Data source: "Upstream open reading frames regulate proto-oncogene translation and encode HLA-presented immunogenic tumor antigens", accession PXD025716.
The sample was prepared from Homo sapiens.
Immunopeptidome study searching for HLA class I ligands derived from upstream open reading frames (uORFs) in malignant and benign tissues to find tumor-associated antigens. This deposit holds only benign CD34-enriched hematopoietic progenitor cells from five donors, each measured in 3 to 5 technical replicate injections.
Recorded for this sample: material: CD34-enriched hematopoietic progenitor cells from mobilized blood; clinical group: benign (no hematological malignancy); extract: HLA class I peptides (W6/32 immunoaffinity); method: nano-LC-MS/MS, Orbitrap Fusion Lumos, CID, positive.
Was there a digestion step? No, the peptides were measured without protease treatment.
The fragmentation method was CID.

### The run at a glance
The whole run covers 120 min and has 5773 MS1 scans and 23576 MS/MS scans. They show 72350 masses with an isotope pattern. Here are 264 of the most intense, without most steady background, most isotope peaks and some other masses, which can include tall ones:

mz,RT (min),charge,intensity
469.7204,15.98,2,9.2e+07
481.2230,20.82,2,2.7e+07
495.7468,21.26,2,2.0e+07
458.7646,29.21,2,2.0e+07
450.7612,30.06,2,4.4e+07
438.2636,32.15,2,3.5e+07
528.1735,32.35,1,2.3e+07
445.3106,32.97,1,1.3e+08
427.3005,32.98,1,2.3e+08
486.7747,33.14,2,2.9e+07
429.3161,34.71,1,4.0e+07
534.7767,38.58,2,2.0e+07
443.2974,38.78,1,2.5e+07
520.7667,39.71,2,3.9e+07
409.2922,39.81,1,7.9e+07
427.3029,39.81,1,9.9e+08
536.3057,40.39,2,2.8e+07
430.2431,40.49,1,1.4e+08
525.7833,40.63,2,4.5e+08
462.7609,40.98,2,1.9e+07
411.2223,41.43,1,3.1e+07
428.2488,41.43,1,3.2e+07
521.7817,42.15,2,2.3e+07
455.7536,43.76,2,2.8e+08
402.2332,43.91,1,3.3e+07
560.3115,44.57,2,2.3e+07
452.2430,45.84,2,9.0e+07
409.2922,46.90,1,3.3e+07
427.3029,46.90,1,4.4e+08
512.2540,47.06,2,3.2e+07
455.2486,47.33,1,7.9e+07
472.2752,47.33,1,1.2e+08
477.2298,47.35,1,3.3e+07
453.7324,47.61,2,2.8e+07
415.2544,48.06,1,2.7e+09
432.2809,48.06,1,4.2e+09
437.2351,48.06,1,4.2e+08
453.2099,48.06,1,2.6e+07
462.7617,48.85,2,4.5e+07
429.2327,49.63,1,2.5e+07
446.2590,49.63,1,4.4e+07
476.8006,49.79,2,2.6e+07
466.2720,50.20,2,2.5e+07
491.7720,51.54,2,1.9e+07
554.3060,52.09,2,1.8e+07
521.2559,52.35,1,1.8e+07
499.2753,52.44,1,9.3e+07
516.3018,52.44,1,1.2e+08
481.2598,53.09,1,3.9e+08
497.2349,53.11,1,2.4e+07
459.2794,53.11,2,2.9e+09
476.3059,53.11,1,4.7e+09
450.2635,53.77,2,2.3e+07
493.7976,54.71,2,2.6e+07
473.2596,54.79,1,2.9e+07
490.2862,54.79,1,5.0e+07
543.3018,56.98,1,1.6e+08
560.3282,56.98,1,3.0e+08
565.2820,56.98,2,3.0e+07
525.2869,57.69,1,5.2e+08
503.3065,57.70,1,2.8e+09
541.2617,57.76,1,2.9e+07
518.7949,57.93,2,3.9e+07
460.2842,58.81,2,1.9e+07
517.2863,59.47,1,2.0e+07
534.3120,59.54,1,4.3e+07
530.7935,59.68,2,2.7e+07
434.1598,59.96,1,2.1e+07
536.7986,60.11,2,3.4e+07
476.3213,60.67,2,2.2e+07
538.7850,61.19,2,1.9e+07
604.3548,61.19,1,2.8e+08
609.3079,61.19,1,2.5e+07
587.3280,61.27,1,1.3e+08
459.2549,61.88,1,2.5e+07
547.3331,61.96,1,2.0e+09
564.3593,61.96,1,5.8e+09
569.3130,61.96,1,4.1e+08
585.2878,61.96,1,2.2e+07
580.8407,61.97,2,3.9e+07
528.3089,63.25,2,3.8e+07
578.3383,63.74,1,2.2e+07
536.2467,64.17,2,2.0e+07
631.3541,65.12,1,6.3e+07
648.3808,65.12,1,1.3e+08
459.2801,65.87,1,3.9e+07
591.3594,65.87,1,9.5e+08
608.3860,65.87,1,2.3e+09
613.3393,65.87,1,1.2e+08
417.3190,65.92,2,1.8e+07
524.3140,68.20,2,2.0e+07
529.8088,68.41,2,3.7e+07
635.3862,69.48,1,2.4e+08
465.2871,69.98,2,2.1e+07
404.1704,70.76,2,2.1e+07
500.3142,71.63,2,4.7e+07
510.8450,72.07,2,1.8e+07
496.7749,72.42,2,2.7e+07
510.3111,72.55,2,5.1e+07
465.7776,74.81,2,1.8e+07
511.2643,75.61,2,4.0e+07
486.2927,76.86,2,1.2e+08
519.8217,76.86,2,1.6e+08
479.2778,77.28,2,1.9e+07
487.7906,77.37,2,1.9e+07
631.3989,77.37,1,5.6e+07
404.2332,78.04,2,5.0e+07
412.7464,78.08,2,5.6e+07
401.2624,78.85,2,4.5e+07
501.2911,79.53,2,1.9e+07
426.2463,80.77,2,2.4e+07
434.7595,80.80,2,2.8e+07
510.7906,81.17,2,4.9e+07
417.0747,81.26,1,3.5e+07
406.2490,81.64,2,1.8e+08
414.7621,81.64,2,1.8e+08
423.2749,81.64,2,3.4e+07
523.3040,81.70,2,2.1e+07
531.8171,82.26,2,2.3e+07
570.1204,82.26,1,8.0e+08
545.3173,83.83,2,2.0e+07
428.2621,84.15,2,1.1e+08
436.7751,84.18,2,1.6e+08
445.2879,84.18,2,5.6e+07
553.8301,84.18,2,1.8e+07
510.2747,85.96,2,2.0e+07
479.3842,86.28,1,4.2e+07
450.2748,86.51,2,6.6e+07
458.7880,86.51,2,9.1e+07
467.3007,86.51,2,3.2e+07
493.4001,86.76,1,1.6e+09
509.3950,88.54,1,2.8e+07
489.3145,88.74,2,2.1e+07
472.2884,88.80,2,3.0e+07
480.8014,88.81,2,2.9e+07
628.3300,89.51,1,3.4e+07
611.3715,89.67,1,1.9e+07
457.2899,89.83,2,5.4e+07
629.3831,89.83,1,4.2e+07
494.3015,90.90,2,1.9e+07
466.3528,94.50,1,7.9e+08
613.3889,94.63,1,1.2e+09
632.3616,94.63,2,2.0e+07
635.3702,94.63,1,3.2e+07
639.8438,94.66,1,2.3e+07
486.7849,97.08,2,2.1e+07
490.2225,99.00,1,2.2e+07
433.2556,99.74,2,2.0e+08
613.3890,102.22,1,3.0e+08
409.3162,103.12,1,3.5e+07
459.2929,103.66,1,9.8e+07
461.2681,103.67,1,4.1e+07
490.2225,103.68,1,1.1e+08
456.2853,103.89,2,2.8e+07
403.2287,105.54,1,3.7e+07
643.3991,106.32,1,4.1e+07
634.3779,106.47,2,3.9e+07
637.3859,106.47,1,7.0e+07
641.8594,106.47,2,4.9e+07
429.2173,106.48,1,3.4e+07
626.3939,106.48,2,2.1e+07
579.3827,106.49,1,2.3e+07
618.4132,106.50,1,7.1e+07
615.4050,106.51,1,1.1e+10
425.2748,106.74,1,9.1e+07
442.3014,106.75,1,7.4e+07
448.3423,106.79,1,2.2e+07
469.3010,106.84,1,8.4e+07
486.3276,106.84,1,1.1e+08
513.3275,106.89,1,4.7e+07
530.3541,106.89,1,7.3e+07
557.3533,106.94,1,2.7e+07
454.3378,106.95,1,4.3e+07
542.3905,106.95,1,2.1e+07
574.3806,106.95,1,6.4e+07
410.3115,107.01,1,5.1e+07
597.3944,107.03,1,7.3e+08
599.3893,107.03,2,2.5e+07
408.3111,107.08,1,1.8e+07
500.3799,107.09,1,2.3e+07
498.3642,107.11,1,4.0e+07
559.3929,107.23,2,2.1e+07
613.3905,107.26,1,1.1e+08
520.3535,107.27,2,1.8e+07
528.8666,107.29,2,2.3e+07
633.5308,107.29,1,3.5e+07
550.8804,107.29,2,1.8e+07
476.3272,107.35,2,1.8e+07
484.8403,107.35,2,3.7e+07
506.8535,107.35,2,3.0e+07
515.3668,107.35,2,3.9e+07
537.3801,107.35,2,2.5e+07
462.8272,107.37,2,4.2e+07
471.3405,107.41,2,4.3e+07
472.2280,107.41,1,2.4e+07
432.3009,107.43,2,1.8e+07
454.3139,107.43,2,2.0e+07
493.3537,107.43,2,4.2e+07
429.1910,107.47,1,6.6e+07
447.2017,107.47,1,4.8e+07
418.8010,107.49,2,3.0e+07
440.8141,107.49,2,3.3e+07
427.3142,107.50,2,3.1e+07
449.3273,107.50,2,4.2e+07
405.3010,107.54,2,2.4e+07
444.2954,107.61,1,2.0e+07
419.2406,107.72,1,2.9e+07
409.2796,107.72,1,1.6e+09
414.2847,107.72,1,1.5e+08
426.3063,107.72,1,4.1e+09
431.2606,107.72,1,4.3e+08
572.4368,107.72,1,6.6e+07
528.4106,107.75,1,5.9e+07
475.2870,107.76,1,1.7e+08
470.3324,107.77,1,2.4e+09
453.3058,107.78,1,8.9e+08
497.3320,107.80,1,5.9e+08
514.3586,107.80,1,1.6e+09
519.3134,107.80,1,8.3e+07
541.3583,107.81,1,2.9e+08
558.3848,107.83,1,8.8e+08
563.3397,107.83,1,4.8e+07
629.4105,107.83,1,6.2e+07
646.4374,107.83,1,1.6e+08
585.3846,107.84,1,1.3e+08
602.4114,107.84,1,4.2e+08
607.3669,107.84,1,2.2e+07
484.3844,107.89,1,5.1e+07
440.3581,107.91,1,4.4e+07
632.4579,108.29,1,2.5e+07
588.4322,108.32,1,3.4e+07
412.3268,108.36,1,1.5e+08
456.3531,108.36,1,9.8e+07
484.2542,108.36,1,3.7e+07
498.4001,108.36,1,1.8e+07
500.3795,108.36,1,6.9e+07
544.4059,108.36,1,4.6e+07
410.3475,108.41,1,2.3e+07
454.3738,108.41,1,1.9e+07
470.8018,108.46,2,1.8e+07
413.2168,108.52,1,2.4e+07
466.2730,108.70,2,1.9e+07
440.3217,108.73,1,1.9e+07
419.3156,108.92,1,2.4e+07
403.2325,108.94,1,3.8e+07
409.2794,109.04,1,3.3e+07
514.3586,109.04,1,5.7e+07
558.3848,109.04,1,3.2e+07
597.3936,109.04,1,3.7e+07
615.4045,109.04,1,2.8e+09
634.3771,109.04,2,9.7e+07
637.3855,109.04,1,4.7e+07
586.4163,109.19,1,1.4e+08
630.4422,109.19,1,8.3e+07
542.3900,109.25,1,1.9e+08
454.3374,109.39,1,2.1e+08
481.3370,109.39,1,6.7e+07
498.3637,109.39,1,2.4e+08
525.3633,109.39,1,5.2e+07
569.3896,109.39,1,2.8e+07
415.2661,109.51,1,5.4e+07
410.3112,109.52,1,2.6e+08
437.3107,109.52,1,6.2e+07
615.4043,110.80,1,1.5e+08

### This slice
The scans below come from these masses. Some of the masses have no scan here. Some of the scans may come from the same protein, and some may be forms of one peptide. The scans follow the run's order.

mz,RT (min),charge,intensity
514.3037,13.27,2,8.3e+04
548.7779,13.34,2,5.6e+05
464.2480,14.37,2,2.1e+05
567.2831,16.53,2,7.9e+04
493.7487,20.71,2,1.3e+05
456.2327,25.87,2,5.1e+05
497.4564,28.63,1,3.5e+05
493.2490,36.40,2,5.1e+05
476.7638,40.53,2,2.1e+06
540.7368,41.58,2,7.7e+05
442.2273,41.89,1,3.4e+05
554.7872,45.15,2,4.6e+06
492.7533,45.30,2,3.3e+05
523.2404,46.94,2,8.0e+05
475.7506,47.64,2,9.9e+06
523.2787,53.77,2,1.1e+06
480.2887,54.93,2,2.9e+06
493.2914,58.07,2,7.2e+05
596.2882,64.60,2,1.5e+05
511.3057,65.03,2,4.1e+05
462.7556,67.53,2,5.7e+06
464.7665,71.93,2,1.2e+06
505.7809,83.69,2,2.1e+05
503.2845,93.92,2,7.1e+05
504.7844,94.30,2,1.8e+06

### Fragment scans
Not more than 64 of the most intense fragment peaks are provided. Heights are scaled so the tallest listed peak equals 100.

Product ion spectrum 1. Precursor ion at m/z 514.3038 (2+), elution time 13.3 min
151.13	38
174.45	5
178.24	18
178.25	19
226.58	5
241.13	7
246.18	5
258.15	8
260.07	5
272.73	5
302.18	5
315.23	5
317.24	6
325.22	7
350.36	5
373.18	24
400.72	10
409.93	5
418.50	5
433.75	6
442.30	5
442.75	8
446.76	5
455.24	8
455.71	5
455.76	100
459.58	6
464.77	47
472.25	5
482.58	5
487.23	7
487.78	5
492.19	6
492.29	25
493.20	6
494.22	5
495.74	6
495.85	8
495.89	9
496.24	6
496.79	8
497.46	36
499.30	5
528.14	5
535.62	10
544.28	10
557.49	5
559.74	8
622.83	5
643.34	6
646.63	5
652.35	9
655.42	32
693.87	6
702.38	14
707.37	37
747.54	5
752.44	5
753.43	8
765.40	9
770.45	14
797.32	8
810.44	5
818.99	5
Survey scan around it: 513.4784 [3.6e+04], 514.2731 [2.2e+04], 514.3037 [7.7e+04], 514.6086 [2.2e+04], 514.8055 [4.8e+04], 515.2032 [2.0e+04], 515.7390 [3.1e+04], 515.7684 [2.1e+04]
Peptide call: TRDGRPVKV
Estimated probability: 99%
Other candidates: none
From: N-acylglucosamine 2-epimerase (RENBP, P51606)
Explained peaks: 246.18 [y2+] | 442.30 [y4+] | 655.42 [y6+] | 770.45 [y7+] | 258.15 [b2+] | 373.18 [b3+] | 455.76 [b8++] | 752.44 [y7-H2O+] | 241.13 [b2-NH3+] | 765.40 [b7-NH3+] | 446.76 [b8-H2O++] | 325.22 [internal PVK]

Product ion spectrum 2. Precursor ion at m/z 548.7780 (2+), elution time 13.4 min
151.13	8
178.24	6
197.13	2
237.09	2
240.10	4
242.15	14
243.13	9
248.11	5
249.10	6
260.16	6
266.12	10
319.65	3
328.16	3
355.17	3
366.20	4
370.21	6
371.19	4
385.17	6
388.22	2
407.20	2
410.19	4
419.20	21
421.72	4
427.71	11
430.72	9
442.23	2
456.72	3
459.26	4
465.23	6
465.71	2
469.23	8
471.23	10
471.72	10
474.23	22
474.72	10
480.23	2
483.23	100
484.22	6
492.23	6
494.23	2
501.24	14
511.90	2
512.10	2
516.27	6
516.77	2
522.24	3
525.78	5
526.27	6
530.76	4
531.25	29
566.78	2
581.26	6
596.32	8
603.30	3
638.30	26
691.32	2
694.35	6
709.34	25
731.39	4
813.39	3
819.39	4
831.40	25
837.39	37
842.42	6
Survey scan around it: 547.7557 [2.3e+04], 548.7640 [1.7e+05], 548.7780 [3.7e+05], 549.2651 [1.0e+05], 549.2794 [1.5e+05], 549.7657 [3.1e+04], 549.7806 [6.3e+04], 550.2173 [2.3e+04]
Peptide call: TRQDHAQQL
Estimated probability: 99%
Other candidates: none
From: Nuclear mitotic apparatus protein 1 (NUMA1, Q14980)
Explained peaks: 260.16 [y2+] | 388.22 [y3+] | 459.26 [y4+] | 596.32 [y5+] | 501.24 [b4+] | 638.30 [b5+] | 319.65 [b5++] | 709.34 [b6+] | 355.17 [b6++] | 837.39 [b7+] | 419.20 [b7++] | 483.23 [b8++] | 242.15 [y2-H2O+] | 243.13 [y2-NH3+] | 370.21 [y3-H2O+] | 371.19 [y3-NH3+] | 442.23 [y4-NH3+] | 691.32 [b6-H2O+] | 819.39 [b7-H2O+] | 410.19 [b7-H2O++] | 474.72 [b8-NH3++] | 328.16 [internal AQQ]
Likely also present: HQHLSKESM, 2+, precursor 548.76. Ions: 237.09 [y2+] | 266.12 [b2+] | 494.23 [y4+] | 516.27 [b4+] | 581.26 [y5+] | 603.30 [b5+] | 694.35 [y6+] | 731.39 [b6+] | 831.40 [y7+]

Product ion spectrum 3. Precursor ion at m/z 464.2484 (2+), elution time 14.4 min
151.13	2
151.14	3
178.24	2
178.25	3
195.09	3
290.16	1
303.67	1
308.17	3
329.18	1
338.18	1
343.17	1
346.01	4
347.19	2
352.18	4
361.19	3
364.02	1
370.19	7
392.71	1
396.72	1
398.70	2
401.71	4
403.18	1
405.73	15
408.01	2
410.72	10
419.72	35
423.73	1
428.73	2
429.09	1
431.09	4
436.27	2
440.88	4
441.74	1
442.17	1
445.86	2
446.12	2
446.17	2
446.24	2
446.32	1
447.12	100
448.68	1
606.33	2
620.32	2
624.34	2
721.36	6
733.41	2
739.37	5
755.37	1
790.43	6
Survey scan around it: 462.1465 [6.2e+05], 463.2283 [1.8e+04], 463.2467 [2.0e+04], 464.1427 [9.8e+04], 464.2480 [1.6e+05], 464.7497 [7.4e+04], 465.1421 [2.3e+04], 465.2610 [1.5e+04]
Peptide call: HGLKSTDVA
Estimated probability: 99%
Other candidates: none
From: Plastin-2 (LCP1, P13796)
Explained peaks: 620.32 [y6+] | 733.41 [y7+] | 790.43 [y8+] | 195.09 [b2+] | 308.17 [b3+] | 436.27 [b4+] | 624.34 [b6+] | 739.37 [b7+] | 370.19 [b7++] | 419.72 [b8++] | 290.16 [b3-H2O+] | 606.33 [b6-H2O+] | 303.67 [b6-H2O++] | 721.36 [b7-H2O+] | 361.19 [b7-H2O++] | 410.72 [b8-H2O++] | 403.18 [internal STDV]

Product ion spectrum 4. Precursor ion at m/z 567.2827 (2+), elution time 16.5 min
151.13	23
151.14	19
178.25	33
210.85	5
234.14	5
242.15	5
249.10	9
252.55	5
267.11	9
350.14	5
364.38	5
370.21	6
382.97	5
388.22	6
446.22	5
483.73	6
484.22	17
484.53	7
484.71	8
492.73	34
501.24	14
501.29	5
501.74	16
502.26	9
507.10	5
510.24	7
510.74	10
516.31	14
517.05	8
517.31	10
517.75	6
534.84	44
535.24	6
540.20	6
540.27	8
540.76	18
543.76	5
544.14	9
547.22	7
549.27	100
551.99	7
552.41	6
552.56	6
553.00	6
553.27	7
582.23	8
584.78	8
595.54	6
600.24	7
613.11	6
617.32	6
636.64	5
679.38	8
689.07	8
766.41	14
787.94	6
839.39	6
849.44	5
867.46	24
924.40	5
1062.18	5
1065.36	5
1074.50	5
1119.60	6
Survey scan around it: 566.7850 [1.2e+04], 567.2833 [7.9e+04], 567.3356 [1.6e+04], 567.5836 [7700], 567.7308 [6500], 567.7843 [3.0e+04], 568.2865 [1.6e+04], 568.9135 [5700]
Peptide call: EHTSYKQQL
Estimated probability: 99%
Other candidates: none
From: Structural maintenance of chromosomes protein 2 (SMC2, O95347)
Explained peaks: 388.22 [y3+] | 516.31 [y4+] | 679.38 [y5+] | 766.41 [y6+] | 867.46 [y7+] | 267.11 [b2+] | 501.74 [b8++] | 242.15 [y2-H2O+] | 370.21 [y3-H2O+] | 849.44 [y7-H2O+] | 249.10 [b2-H2O+] | 350.14 [b3-H2O+] | 600.24 [b5-H2O+] | 492.73 [b8-H2O++]

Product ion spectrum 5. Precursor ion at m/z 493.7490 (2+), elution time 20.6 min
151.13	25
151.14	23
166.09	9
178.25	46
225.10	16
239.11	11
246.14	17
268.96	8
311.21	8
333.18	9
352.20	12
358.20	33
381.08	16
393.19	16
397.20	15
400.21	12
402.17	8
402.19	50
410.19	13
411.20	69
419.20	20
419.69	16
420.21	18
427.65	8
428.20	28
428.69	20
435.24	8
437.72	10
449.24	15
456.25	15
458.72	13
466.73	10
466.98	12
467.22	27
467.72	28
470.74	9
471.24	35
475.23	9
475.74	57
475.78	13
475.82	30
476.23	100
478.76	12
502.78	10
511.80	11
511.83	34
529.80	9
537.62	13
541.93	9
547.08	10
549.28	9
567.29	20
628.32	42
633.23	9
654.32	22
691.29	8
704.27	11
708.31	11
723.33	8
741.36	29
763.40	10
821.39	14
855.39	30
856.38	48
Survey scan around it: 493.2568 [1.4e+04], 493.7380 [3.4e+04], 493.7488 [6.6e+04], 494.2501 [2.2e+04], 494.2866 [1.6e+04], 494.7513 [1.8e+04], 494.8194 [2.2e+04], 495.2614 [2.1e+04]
Peptide call: THLSQSSNL
Estimated probability: 99%
Other candidates: none
From: Myocyte-specific enhancer factor 2C (MEF2C, Q06413)
Explained peaks: 246.14 [y2+] | 333.18 [y3+] | 420.21 [y4+] | 239.11 [b2+] | 352.20 [b3+] | 567.29 [b5+] | 654.32 [b6+] | 741.36 [b7+] | 855.39 [b8+] | 428.20 [b8++] | 402.19 [y4-H2O+] | 549.28 [b5-H2O+] | 723.33 [b7-H2O+] | 419.20 [b8-H2O++] | 419.69 [b8-NH3++]

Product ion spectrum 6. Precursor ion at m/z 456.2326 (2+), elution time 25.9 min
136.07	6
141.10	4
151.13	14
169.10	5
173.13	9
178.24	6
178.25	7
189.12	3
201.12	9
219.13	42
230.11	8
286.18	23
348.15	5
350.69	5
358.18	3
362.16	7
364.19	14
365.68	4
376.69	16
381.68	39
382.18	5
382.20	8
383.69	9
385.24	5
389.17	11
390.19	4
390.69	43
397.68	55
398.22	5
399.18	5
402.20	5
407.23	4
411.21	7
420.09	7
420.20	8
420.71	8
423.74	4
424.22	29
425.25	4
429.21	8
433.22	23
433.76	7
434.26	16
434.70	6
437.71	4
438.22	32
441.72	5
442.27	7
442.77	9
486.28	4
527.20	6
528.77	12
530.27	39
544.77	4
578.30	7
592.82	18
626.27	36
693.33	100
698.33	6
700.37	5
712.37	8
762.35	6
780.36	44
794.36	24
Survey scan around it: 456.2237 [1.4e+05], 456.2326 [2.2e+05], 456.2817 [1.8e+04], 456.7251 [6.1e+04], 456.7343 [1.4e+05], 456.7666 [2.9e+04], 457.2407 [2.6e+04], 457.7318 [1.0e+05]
Peptide call: GRSGTAYSL
Estimated probability: 99%
Other candidates: none
From: ATP-dependent RNA helicase DDX54 (DDX54, Q8TDD1)
Explained peaks: 219.13 [y2+] | 382.20 [y3+] | 698.33 [y7+] | 358.18 [b4+] | 530.27 [b6+] | 693.33 [b7+] | 780.36 [b8+] | 390.69 [b8++] | 201.12 [y2-H2O+] | 364.19 [y3-H2O+] | 762.35 [b8-H2O+] | 381.68 [b8-H2O++] | 382.18 [b8-NH3++] | 230.11 [internal GTA] | 136.07 [imm Y]
Likely also present: AM[+15.9949]NGHVPAV, 2+, precursor 456.22. Ions: 189.12 [y2+] | 286.18 [y3+] | 385.24 [y4+] | 527.20 [b5+] | 626.27 [b6+] | 794.36 [b8+]

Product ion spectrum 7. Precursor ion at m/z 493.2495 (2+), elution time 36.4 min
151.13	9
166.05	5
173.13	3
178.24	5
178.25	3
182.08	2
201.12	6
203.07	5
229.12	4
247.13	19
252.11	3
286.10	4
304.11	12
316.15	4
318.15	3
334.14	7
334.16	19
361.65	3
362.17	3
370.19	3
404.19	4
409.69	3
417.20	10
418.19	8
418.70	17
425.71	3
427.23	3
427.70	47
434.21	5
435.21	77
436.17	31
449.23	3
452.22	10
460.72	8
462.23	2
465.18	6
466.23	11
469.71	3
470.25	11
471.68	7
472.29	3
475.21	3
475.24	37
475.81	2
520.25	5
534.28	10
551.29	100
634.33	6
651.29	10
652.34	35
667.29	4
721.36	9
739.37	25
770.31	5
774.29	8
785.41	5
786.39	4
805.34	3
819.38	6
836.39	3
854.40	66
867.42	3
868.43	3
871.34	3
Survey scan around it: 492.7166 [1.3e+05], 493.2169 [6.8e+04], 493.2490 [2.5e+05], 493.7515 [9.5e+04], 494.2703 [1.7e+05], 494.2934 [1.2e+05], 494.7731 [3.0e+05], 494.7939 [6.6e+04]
Peptide call: NHSLVTSDL
Estimated probability: 99%
Other candidates: none
From: E3 ubiquitin-protein ligase UBR4 (UBR4, Q5T4S7)
Explained peaks: 247.13 [y2+] | 334.16 [y3+] | 435.21 [y4+] | 534.28 [y5+] | 252.11 [b2+] | 452.22 [b4+] | 551.29 [b5+] | 652.34 [b6+] | 739.37 [b7+] | 370.19 [b7++] | 854.40 [b8+] | 427.70 [b8++] | 229.12 [y2-H2O+] | 316.15 [y3-H2O+] | 417.20 [y4-H2O+] | 427.23 [y8-H2O++] | 434.21 [b4-H2O+] | 634.33 [b6-H2O+] | 721.36 [b7-H2O+] | 836.39 [b8-H2O+] | 418.70 [b8-H2O++] | 173.13 [internal SL-CO] | 201.12 [internal SL] | 203.07 [internal SD] | 286.10 [internal TSD-H2O] | 304.11 [internal TSD]

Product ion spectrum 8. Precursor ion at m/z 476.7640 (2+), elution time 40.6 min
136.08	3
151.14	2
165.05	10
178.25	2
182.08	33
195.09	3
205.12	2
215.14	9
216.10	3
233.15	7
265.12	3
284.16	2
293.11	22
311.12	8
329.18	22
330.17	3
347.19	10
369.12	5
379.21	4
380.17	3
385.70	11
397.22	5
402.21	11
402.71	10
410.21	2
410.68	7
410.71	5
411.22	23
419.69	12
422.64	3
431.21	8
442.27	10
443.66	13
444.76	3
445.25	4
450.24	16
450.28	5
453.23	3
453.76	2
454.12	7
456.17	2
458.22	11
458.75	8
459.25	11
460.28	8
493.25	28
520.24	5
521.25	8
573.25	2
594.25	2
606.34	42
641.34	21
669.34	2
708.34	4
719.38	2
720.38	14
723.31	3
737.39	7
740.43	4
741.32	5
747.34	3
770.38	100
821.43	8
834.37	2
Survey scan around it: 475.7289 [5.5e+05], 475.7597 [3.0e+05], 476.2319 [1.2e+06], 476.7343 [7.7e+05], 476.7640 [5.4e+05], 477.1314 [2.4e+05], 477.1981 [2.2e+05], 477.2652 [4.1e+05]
Peptide call: GHNAIINTL
Estimated probability: 99%
Other candidates: none
From: Pleiotropic regulator 1 (PLRG1, O43660)
Explained peaks: 233.15 [y2+] | 347.19 [y3+] | 460.28 [y4+] | 195.09 [b2+] | 380.17 [b4+] | 493.25 [b5+] | 606.34 [b6+] | 720.38 [b7+] | 821.43 [b8+] | 411.22 [b8++] | 215.14 [y2-H2O+] | 329.18 [y3-H2O+] | 330.17 [y3-NH3+] | 442.27 [y4-H2O+] | 740.43 [y7-H2O+] | 402.21 [b8-H2O++] | 402.71 [b8-NH3++]
Likely also present: LPFSSHTY, 2+, precursor 476.23. Ions: 182.08 [y1+] | 594.25 [y5+] | 669.34 [b6+] | 741.32 [y6+] | 770.38 [b7+]

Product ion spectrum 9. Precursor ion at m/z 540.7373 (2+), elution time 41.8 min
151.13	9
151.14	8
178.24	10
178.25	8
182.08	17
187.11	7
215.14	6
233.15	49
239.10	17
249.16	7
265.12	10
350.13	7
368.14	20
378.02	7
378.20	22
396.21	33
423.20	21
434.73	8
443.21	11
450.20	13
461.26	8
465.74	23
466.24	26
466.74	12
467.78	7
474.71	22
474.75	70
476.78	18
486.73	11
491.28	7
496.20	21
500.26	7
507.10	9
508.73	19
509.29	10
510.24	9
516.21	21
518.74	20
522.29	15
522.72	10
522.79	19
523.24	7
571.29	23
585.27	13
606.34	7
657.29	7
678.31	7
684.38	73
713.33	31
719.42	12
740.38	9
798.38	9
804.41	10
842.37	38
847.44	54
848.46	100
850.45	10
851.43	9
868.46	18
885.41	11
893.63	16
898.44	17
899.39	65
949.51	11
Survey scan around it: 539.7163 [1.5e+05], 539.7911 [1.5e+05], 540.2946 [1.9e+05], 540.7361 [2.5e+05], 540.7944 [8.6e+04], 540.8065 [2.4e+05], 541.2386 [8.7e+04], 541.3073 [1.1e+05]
Peptide call: QPMEVQEGY
Estimated probability: 98%
Other candidates: none
From: Transcription intermediary factor 1-beta (TRIM28, Q13263)
Explained peaks: 182.08 [y1+] | 239.10 [y2+] | 368.14 [y3+] | 496.20 [y4+] | 585.27 [b5+] | 713.33 [b6+] | 842.37 [b7+] | 899.39 [b8+] | 350.13 [y3-H2O+]
Likely also present: VLQQHLETL, 2+, precursor 540.81. Ions: 233.15 [y2+] | 606.34 [b5+] | 719.42 [b6+] | 848.46 [b7+] | 868.46 [y7+] | 949.51 [b8+]

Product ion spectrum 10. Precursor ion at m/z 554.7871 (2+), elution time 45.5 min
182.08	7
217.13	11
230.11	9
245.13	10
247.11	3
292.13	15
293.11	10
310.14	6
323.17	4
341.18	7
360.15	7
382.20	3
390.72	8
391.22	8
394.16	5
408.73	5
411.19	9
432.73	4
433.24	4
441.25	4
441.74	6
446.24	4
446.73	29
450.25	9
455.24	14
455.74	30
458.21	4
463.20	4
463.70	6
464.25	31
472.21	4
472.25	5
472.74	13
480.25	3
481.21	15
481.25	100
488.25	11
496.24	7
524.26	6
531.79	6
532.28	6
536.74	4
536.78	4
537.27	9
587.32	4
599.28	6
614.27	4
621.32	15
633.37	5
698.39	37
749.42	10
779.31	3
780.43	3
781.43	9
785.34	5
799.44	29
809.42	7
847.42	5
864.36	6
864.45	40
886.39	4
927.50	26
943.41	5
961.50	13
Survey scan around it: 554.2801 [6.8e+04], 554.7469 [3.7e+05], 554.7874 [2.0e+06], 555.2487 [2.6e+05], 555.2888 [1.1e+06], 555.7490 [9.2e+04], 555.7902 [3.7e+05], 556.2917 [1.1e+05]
Peptide call: FPDKPITQY
Estimated probability: 99%
Other candidates: none
From: Dolichyl-diphosphooligosaccharide--protein glycosyltransferase 48 kDa subunit (DDOST, P39656)
Explained peaks: 182.08 [y1+] | 310.14 [y2+] | 411.19 [y3+] | 621.32 [y5+] | 749.42 [y6+] | 864.45 [y7+] | 961.50 [y8+] | 481.25 [y8++] | 245.13 [b2+] | 360.15 [b3+] | 488.25 [b4+] | 698.39 [b6+] | 799.44 [b7+] | 927.50 [b8+] | 464.25 [b8++] | 292.13 [y2-H2O+] | 293.11 [y2-NH3+] | 394.16 [y3-NH3+] | 847.42 [y7-NH3+] | 472.25 [y8-H2O++] | 472.74 [y8-NH3++] | 341.18 [b6-NH3++] | 781.43 [b7-H2O+] | 391.22 [b7-H2O++] | 455.24 [b8-H2O++] | 455.74 [b8-NH3++] | 217.13 [a2+] | 230.11 [internal TQ]

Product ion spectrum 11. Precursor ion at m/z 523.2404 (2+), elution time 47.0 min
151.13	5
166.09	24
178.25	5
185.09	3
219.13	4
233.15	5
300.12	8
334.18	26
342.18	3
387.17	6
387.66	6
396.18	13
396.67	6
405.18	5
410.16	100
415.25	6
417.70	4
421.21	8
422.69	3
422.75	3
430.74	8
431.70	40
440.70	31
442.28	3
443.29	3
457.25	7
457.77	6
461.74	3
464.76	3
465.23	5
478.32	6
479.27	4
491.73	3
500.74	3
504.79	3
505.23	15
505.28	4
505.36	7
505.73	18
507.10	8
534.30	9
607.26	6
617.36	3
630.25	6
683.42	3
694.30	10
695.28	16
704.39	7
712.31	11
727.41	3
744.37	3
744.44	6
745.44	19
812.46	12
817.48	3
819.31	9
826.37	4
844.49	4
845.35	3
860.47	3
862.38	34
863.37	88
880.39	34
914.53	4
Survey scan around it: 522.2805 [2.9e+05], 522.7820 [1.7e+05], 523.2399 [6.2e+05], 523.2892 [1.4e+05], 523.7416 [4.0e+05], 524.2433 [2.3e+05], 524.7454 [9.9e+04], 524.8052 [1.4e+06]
Peptide call: QPHFDSPAF
Estimated probability: 99%
Other candidates: none
From: E3 ubiquitin/ISG15 ligase TRIM25 (TRIM25, Q14258)
Explained peaks: 166.09 [y1+] | 334.18 [y3+] | 421.21 [y4+] | 712.31 [b6+] | 405.18 [b7++] | 880.39 [b8+] | 440.70 [b8++] | 607.26 [b5-H2O+] | 694.30 [b6-H2O+] | 695.28 [b6-NH3+] | 396.18 [b7-H2O++] | 396.67 [b7-NH3++] | 862.38 [b8-H2O+] | 863.37 [b8-NH3+] | 431.70 [b8-H2O++] | 185.09 [internal SP] | 300.12 [internal DSP]

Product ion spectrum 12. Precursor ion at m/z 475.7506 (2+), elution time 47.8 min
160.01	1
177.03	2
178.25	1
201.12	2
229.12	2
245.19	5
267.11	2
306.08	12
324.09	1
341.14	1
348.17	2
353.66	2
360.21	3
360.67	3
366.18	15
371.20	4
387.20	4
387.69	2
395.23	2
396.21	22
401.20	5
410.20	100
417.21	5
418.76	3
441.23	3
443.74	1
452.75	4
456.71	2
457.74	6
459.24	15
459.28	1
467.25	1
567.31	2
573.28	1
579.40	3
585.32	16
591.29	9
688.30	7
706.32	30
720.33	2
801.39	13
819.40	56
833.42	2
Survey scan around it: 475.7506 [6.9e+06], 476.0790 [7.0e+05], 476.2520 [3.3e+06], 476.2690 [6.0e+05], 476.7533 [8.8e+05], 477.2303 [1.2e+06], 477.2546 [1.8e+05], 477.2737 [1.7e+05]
Peptide call: EHVPGADIL
Estimated probability: 99%
Other candidates: none
From: ETS-related transcription factor Elf-1 (ELF1, P32519)
Explained peaks: 245.19 [y2+] | 360.21 [y3+] | 585.32 [y6+] | 267.11 [b2+] | 366.18 [b3+] | 591.29 [b6+] | 706.32 [b7+] | 353.66 [b7++] | 819.40 [b8+] | 410.20 [b8++] | 567.31 [y6-H2O+] | 348.17 [b3-H2O+] | 573.28 [b6-H2O+] | 688.30 [b7-H2O+] | 801.39 [b8-H2O+] | 401.20 [b8-H2O++] | 201.12 [internal DI-CO] | 229.12 [internal DI] | 341.14 [internal PGAD]

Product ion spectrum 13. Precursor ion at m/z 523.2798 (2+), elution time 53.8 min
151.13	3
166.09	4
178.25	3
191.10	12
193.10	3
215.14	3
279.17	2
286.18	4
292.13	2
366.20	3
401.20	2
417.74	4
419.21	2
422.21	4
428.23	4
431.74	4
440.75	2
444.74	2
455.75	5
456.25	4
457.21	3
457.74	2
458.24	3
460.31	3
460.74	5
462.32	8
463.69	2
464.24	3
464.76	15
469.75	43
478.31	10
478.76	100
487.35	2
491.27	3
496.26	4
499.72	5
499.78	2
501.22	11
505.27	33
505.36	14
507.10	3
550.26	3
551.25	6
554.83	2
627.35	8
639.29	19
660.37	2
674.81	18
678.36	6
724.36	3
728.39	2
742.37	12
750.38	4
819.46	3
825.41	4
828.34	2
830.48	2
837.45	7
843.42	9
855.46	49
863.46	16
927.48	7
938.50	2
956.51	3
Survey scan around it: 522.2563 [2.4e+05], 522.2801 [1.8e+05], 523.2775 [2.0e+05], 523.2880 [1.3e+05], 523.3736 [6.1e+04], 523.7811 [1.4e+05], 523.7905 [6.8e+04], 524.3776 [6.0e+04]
Peptide call: ERLDLDLTA
Estimated probability: 98%
Other candidates: none
From: Transcription intermediary factor 1-beta (TRIM28, Q13263)
Explained peaks: 191.10 [y2+] | 419.21 [y4+] | 627.35 [b5+] | 742.37 [b6+] | 855.46 [b7+] | 428.23 [b7++] | 956.51 [b8+] | 478.76 [b8++] | 286.18 [y3-H2O+] | 401.20 [y4-H2O+] | 724.36 [b6-H2O+] | 837.45 [b7-H2O+] | 938.50 [b8-H2O+] | 469.75 [b8-H2O++] | 215.14 [internal LT]

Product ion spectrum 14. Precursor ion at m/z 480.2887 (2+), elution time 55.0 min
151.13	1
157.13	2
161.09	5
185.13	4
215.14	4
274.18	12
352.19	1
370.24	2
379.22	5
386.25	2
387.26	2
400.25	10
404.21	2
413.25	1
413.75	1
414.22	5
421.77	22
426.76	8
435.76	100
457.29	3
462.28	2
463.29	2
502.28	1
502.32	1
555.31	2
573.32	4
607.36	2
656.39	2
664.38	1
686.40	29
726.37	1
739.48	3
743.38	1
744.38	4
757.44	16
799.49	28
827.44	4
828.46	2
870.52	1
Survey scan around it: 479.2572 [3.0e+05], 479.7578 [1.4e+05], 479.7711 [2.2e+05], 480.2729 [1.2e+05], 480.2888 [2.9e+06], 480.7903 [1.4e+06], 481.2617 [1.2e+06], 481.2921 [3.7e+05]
Peptide call: MRTLAILAA
Estimated probability: 95%
Other candidates: none
From: Neutrophil defensin 3 (DEFA3, P59666) (or a close relative)
Explained peaks: 161.09 [y2+] | 274.18 [y3+] | 387.26 [y4+] | 502.28 [b4+] | 573.32 [b5+] | 686.40 [b6+] | 799.49 [b7+] | 400.25 [b7++] | 870.52 [b8+] | 435.76 [b8++] | 426.76 [b8-H2O++] | 157.13 [internal LA-CO] | 185.13 [internal LA] | 215.14 [internal TL]

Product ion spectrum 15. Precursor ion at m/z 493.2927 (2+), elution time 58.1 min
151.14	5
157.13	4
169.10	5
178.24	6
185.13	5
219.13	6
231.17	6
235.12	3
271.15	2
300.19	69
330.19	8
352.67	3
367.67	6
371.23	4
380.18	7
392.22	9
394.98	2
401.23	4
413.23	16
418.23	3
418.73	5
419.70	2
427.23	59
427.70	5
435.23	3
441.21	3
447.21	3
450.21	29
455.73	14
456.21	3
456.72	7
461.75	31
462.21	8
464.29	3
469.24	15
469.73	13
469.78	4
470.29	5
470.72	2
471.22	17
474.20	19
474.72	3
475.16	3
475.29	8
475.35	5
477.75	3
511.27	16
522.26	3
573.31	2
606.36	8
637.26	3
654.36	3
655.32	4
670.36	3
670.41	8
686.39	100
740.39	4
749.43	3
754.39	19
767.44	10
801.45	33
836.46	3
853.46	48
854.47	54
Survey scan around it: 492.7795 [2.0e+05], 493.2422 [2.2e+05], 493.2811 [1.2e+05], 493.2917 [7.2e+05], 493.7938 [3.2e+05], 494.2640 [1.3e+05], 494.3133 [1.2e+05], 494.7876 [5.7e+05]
Peptide call: ALMKEIPAL
Estimated probability: 99%
Other candidates: none
From: Chloride channel CLIC-like protein 1 (CLCC1, Q96S66)
Explained peaks: 300.19 [y3+] | 670.41 [y6+] | 801.45 [y7+] | 401.23 [y7++] | 185.13 [b2+] | 573.31 [b5+] | 686.39 [b6+] | 392.22 [b7++] | 854.47 [b8+] | 836.46 [b8-H2O+] | 418.73 [b8-H2O++] | 157.13 [a2+] | 169.10 [internal PA] | 371.23 [internal KEI]

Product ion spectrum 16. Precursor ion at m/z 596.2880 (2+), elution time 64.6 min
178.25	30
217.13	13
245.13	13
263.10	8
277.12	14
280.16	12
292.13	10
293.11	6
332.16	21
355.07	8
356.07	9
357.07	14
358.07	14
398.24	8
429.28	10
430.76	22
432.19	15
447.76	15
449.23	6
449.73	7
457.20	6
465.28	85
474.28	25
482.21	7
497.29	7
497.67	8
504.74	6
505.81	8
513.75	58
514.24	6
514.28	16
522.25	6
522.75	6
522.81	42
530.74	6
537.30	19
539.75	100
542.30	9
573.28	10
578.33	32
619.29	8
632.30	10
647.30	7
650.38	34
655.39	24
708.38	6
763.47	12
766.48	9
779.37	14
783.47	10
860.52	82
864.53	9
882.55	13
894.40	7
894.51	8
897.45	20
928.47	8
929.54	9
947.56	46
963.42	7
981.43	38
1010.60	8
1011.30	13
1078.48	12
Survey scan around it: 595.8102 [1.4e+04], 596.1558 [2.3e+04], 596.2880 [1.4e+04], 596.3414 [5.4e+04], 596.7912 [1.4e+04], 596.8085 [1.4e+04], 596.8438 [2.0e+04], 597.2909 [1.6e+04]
Peptide call: LPSDFSIHEF
Estimated probability: 99%
Other candidates: none
From: Bromodomain-containing protein 7 (BRD7, Q9NPI1)
Explained peaks: 432.19 [y3+] | 632.30 [y5+] | 779.37 [y6+] | 894.40 [y7+] | 981.43 [y8+] | 1078.48 [y9+] | 539.75 [y9++] | 647.30 [b6+] | 897.45 [b8+] | 449.23 [b8++] | 513.75 [b9++] | 277.12 [y2-H2O+] | 963.42 [y8-H2O+] | 482.21 [y8-H2O++] | 530.74 [y9-H2O++] | 280.16 [b3-H2O+] | 504.74 [b9-H2O++] | 449.73 [b8++ M+1]

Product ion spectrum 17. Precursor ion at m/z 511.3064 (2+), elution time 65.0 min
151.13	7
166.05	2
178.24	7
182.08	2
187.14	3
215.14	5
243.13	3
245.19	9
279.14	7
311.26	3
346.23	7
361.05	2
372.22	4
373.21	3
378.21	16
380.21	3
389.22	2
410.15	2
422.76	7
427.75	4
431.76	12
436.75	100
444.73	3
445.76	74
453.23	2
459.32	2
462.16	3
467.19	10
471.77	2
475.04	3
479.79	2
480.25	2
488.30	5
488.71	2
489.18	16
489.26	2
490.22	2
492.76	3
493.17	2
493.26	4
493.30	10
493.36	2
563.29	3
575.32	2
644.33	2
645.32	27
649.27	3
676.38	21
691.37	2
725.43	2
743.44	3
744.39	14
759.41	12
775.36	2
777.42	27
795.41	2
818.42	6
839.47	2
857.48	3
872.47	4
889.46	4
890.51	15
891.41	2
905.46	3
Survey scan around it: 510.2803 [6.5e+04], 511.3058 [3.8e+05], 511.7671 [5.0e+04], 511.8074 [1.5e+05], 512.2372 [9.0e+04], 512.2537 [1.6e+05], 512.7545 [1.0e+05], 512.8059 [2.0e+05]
Peptide call: TRFSALTIL
Estimated probability: 99%
Other candidates: none
From: tRNA (32-2'-O)-methyltransferase regulator THADA (THADA, Q6YHU6)
Explained peaks: 245.19 [y2+] | 346.23 [y3+] | 459.32 [y4+] | 563.29 [b5+] | 676.38 [b6+] | 777.42 [b7+] | 389.22 [b7++] | 890.51 [b8+] | 445.76 [b8++] | 759.41 [b7-H2O+] | 380.21 [b7-H2O++] | 436.75 [b8-H2O++] | 187.14 [internal LT-CO] | 215.14 [internal LT] | 373.21 [internal SALT]

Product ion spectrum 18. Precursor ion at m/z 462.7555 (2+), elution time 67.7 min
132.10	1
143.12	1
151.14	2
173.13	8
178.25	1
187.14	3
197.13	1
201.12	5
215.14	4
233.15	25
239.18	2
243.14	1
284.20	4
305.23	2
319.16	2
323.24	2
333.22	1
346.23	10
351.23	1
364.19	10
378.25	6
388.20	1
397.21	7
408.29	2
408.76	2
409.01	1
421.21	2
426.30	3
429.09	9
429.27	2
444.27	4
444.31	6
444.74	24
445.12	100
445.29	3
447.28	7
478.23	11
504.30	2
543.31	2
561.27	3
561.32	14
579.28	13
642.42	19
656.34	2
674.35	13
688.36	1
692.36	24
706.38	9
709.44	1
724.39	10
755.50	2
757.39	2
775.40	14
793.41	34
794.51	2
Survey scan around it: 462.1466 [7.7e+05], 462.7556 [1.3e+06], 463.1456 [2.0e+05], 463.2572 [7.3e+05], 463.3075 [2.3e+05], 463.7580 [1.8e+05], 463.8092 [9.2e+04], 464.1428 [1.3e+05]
Peptide call: SLYGGTITI
Estimated probability: 99%
Other candidates: none
From: E3 ubiquitin-protein ligase BRE1A (RNF20, Q5VTR2)
Explained peaks: 132.10 [y1+] | 233.15 [y2+] | 346.23 [y3+] | 447.28 [y4+] | 504.30 [y5+] | 561.32 [y6+] | 724.39 [y7+] | 201.12 [b2+] | 364.19 [b3+] | 421.21 [b4+] | 478.23 [b5+] | 579.28 [b6+] | 692.36 [b7+] | 793.41 [b8+] | 215.14 [y2-H2O+] | 429.27 [y4-H2O+] | 543.31 [y6-H2O+] | 706.38 [y7-H2O+] | 561.27 [b6-H2O+] | 674.35 [b7-H2O+] | 775.40 [b8-H2O+] | 173.13 [a2+]

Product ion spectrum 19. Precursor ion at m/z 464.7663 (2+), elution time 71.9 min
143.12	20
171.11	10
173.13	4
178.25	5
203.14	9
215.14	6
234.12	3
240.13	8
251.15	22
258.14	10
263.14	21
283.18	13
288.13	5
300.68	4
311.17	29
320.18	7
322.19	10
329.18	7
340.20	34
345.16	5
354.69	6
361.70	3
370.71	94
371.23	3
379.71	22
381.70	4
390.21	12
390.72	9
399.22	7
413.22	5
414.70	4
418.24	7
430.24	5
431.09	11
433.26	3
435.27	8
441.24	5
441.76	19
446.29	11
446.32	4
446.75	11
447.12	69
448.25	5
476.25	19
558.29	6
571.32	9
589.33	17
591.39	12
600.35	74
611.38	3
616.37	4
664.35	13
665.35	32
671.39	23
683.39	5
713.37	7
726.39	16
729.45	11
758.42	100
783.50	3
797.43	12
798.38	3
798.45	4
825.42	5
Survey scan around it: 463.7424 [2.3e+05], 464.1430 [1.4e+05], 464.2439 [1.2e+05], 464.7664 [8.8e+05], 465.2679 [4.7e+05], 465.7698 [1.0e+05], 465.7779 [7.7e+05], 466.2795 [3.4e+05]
Peptide call: GLSAFLHAL
Estimated probability: 50%
Other candidates: GLSAFLHAI - 50%
From: V-type proton ATPase 116 kDa subunit a 3 (TCIRG1, Q13488) (or a close relative)
Explained peaks (best match): 203.14 [y2+] | 340.20 [y3+] | 600.35 [y5+] | 300.68 [y5++] | 671.39 [y6+] | 758.42 [y7+] | 379.71 [y7++] | 171.11 [b2+] | 258.14 [b3+] | 329.18 [b4+] | 476.25 [b5+] | 589.33 [b6+] | 726.39 [b7+] | 797.43 [b8+] | 399.22 [b8++] | 322.19 [y3-H2O+] | 435.27 [y4-H2O+] | 370.71 [y7-H2O++] | 240.13 [b3-H2O+] | 311.17 [b4-H2O+] | 571.32 [b6-H2O+] | 354.69 [b7-H2O++] | 390.21 [b8-H2O++] | 143.12 [a2+] | 448.25 [a5+] | 251.15 [internal LH]

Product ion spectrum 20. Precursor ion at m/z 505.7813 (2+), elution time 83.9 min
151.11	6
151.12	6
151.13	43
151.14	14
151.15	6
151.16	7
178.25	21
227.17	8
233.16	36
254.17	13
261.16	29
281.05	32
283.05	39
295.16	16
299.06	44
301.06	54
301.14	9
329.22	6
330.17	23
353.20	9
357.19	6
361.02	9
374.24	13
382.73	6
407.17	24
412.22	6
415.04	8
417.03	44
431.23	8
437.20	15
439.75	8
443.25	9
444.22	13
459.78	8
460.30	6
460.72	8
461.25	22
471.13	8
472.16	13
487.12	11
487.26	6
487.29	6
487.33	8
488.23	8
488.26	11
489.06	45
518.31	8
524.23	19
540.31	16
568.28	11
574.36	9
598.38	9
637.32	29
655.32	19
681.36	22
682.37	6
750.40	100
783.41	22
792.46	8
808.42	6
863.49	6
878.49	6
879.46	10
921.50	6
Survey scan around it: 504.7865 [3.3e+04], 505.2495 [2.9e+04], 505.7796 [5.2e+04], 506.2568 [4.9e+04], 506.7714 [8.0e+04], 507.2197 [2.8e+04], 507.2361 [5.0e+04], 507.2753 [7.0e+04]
Peptide call: FLISIPYSA
Estimated probability: 95%
Other candidates: none
From: Na(+)/dicarboxylate cotransporter 3 (SLC13A3, Q8WWT9)
Explained peaks: 437.20 [y4+] | 637.32 [y6+] | 750.40 [y7+] | 863.49 [y8+] | 261.16 [b2+] | 374.24 [b3+] | 574.36 [b5+] | 921.50 [b8+] | 233.16 [a2+]

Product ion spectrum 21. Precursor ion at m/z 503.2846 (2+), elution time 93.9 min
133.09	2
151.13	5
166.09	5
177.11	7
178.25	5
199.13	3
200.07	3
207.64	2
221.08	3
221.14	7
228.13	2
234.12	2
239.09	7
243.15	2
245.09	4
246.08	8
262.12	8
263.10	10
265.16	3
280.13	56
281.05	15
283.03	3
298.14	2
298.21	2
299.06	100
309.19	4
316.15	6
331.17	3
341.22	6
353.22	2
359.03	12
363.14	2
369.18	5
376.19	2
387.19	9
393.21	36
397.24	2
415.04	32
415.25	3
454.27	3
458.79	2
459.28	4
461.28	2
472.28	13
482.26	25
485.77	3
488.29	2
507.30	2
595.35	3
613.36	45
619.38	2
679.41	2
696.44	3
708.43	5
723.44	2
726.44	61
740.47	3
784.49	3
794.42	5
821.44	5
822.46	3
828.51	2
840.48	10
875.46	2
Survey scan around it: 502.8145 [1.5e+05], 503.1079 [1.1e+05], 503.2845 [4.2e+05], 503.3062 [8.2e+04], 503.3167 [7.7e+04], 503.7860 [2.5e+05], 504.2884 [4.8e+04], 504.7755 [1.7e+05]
Peptide call: ALSDILINF
Estimated probability: 99%
Other candidates: none
From: Chloride channel CLIC-like protein 1 (CLCC1, Q96S66)
Explained peaks: 166.09 [y1+] | 280.13 [y2+] | 393.21 [y3+] | 619.38 [y5+] | 821.44 [y7+] | 387.19 [b4+] | 613.36 [b6+] | 726.44 [b7+] | 840.48 [b8+] | 262.12 [y2-H2O+] | 263.10 [y2-NH3+] | 376.19 [y3-NH3+] | 488.29 [y4-H2O+] | 369.18 [b4-H2O+] | 482.26 [b5-H2O+] | 595.35 [b6-H2O+] | 708.43 [b7-H2O+] | 228.13 [internal IN] | 298.14 [internal LSD-H2O] | 316.15 [internal LSD] | 341.22 [internal LIN]

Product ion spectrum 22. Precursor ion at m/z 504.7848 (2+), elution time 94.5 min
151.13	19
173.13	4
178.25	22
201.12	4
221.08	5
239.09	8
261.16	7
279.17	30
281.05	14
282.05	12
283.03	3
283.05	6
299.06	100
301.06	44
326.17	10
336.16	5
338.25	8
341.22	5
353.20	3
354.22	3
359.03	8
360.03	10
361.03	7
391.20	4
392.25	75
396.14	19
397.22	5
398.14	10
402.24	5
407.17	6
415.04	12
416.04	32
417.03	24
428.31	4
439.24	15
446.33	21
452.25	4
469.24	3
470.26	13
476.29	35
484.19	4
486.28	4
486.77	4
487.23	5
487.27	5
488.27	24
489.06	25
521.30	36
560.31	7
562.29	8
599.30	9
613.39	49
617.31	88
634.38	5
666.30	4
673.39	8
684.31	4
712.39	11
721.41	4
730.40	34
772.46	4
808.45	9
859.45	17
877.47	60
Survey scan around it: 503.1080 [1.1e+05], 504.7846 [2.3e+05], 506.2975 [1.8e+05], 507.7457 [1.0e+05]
Peptide call: SLSSLELFL
Estimated probability: 99%
Other candidates: none
From: Coiled-coil domain-containing protein 91 (CCDC91, Q7Z6B0)
Explained peaks: 279.17 [y2+] | 392.25 [y3+] | 521.30 [y4+] | 634.38 [y5+] | 721.41 [y6+] | 808.45 [y7+] | 201.12 [b2+] | 488.27 [b5+] | 617.31 [b6+] | 730.40 [b7+] | 877.47 [b8+] | 261.16 [y2-H2O+] | 470.26 [b5-H2O+] | 599.30 [b6-H2O+] | 712.39 [b7-H2O+] | 859.45 [b8-H2O+] | 173.13 [a2+]

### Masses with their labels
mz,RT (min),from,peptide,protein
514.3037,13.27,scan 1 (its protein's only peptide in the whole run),TRDGRPVKV,RENBP (rests on one peptide)
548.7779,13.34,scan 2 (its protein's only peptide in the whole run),TRQDHAQQL,NUMA1 (rests on one peptide)
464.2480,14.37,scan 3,HGLKSTDVA,LCP1
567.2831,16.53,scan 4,EHTSYKQQL,SMC2
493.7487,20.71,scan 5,THLSQSSNL,MEF2C
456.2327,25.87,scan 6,GRSGTAYSL,DDX54
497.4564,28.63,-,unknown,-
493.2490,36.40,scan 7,NHSLVTSDL,UBR4
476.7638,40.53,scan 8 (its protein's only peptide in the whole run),GHNAIINTL,PLRG1 (rests on one peptide)
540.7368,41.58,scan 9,QPMEVQEGY,TRIM28
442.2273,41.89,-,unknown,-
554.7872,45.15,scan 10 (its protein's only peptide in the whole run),FPDKPITQY,DDOST (rests on one peptide)
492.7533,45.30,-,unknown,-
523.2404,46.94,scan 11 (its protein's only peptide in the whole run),QPHFDSPAF,TRIM25 (rests on one peptide)
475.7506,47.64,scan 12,EHVPGADIL,ELF1
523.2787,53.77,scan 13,ERLDLDLTA,TRIM28
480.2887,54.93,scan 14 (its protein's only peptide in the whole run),MRTLAILAA,DEFA3 (or a close relative) (rests on one peptide)
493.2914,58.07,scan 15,ALMKEIPAL,CLCC1
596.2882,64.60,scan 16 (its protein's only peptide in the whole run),LPSDFSIHEF,BRD7 (rests on one peptide)
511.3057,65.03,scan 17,TRFSALTIL,THADA
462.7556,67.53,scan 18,SLYGGTITI,RNF20
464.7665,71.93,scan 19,GLSAFLHAL (I or L uncertain),TCIRG1 (or a close relative)
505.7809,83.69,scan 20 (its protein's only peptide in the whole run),FLISIPYSA,SLC13A3 (rests on one peptide)
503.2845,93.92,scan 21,ALSDILINF,CLCC1
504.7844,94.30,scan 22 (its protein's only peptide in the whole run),SLSSLELFL,CCDC91 (rests on one peptide)

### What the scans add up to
- Scans 9 and 13: 2 peptides of Transcription intermediary factor 1-beta (TRIM28, Q13263). These scans cover residues 441-449 and 491-499 of its 835 residues.
- Scans 15 and 21: 2 peptides of Chloride channel CLIC-like protein 1 (CLCC1, Q96S66). These scans cover residues 154-162 and 325-333 of its 551 residues.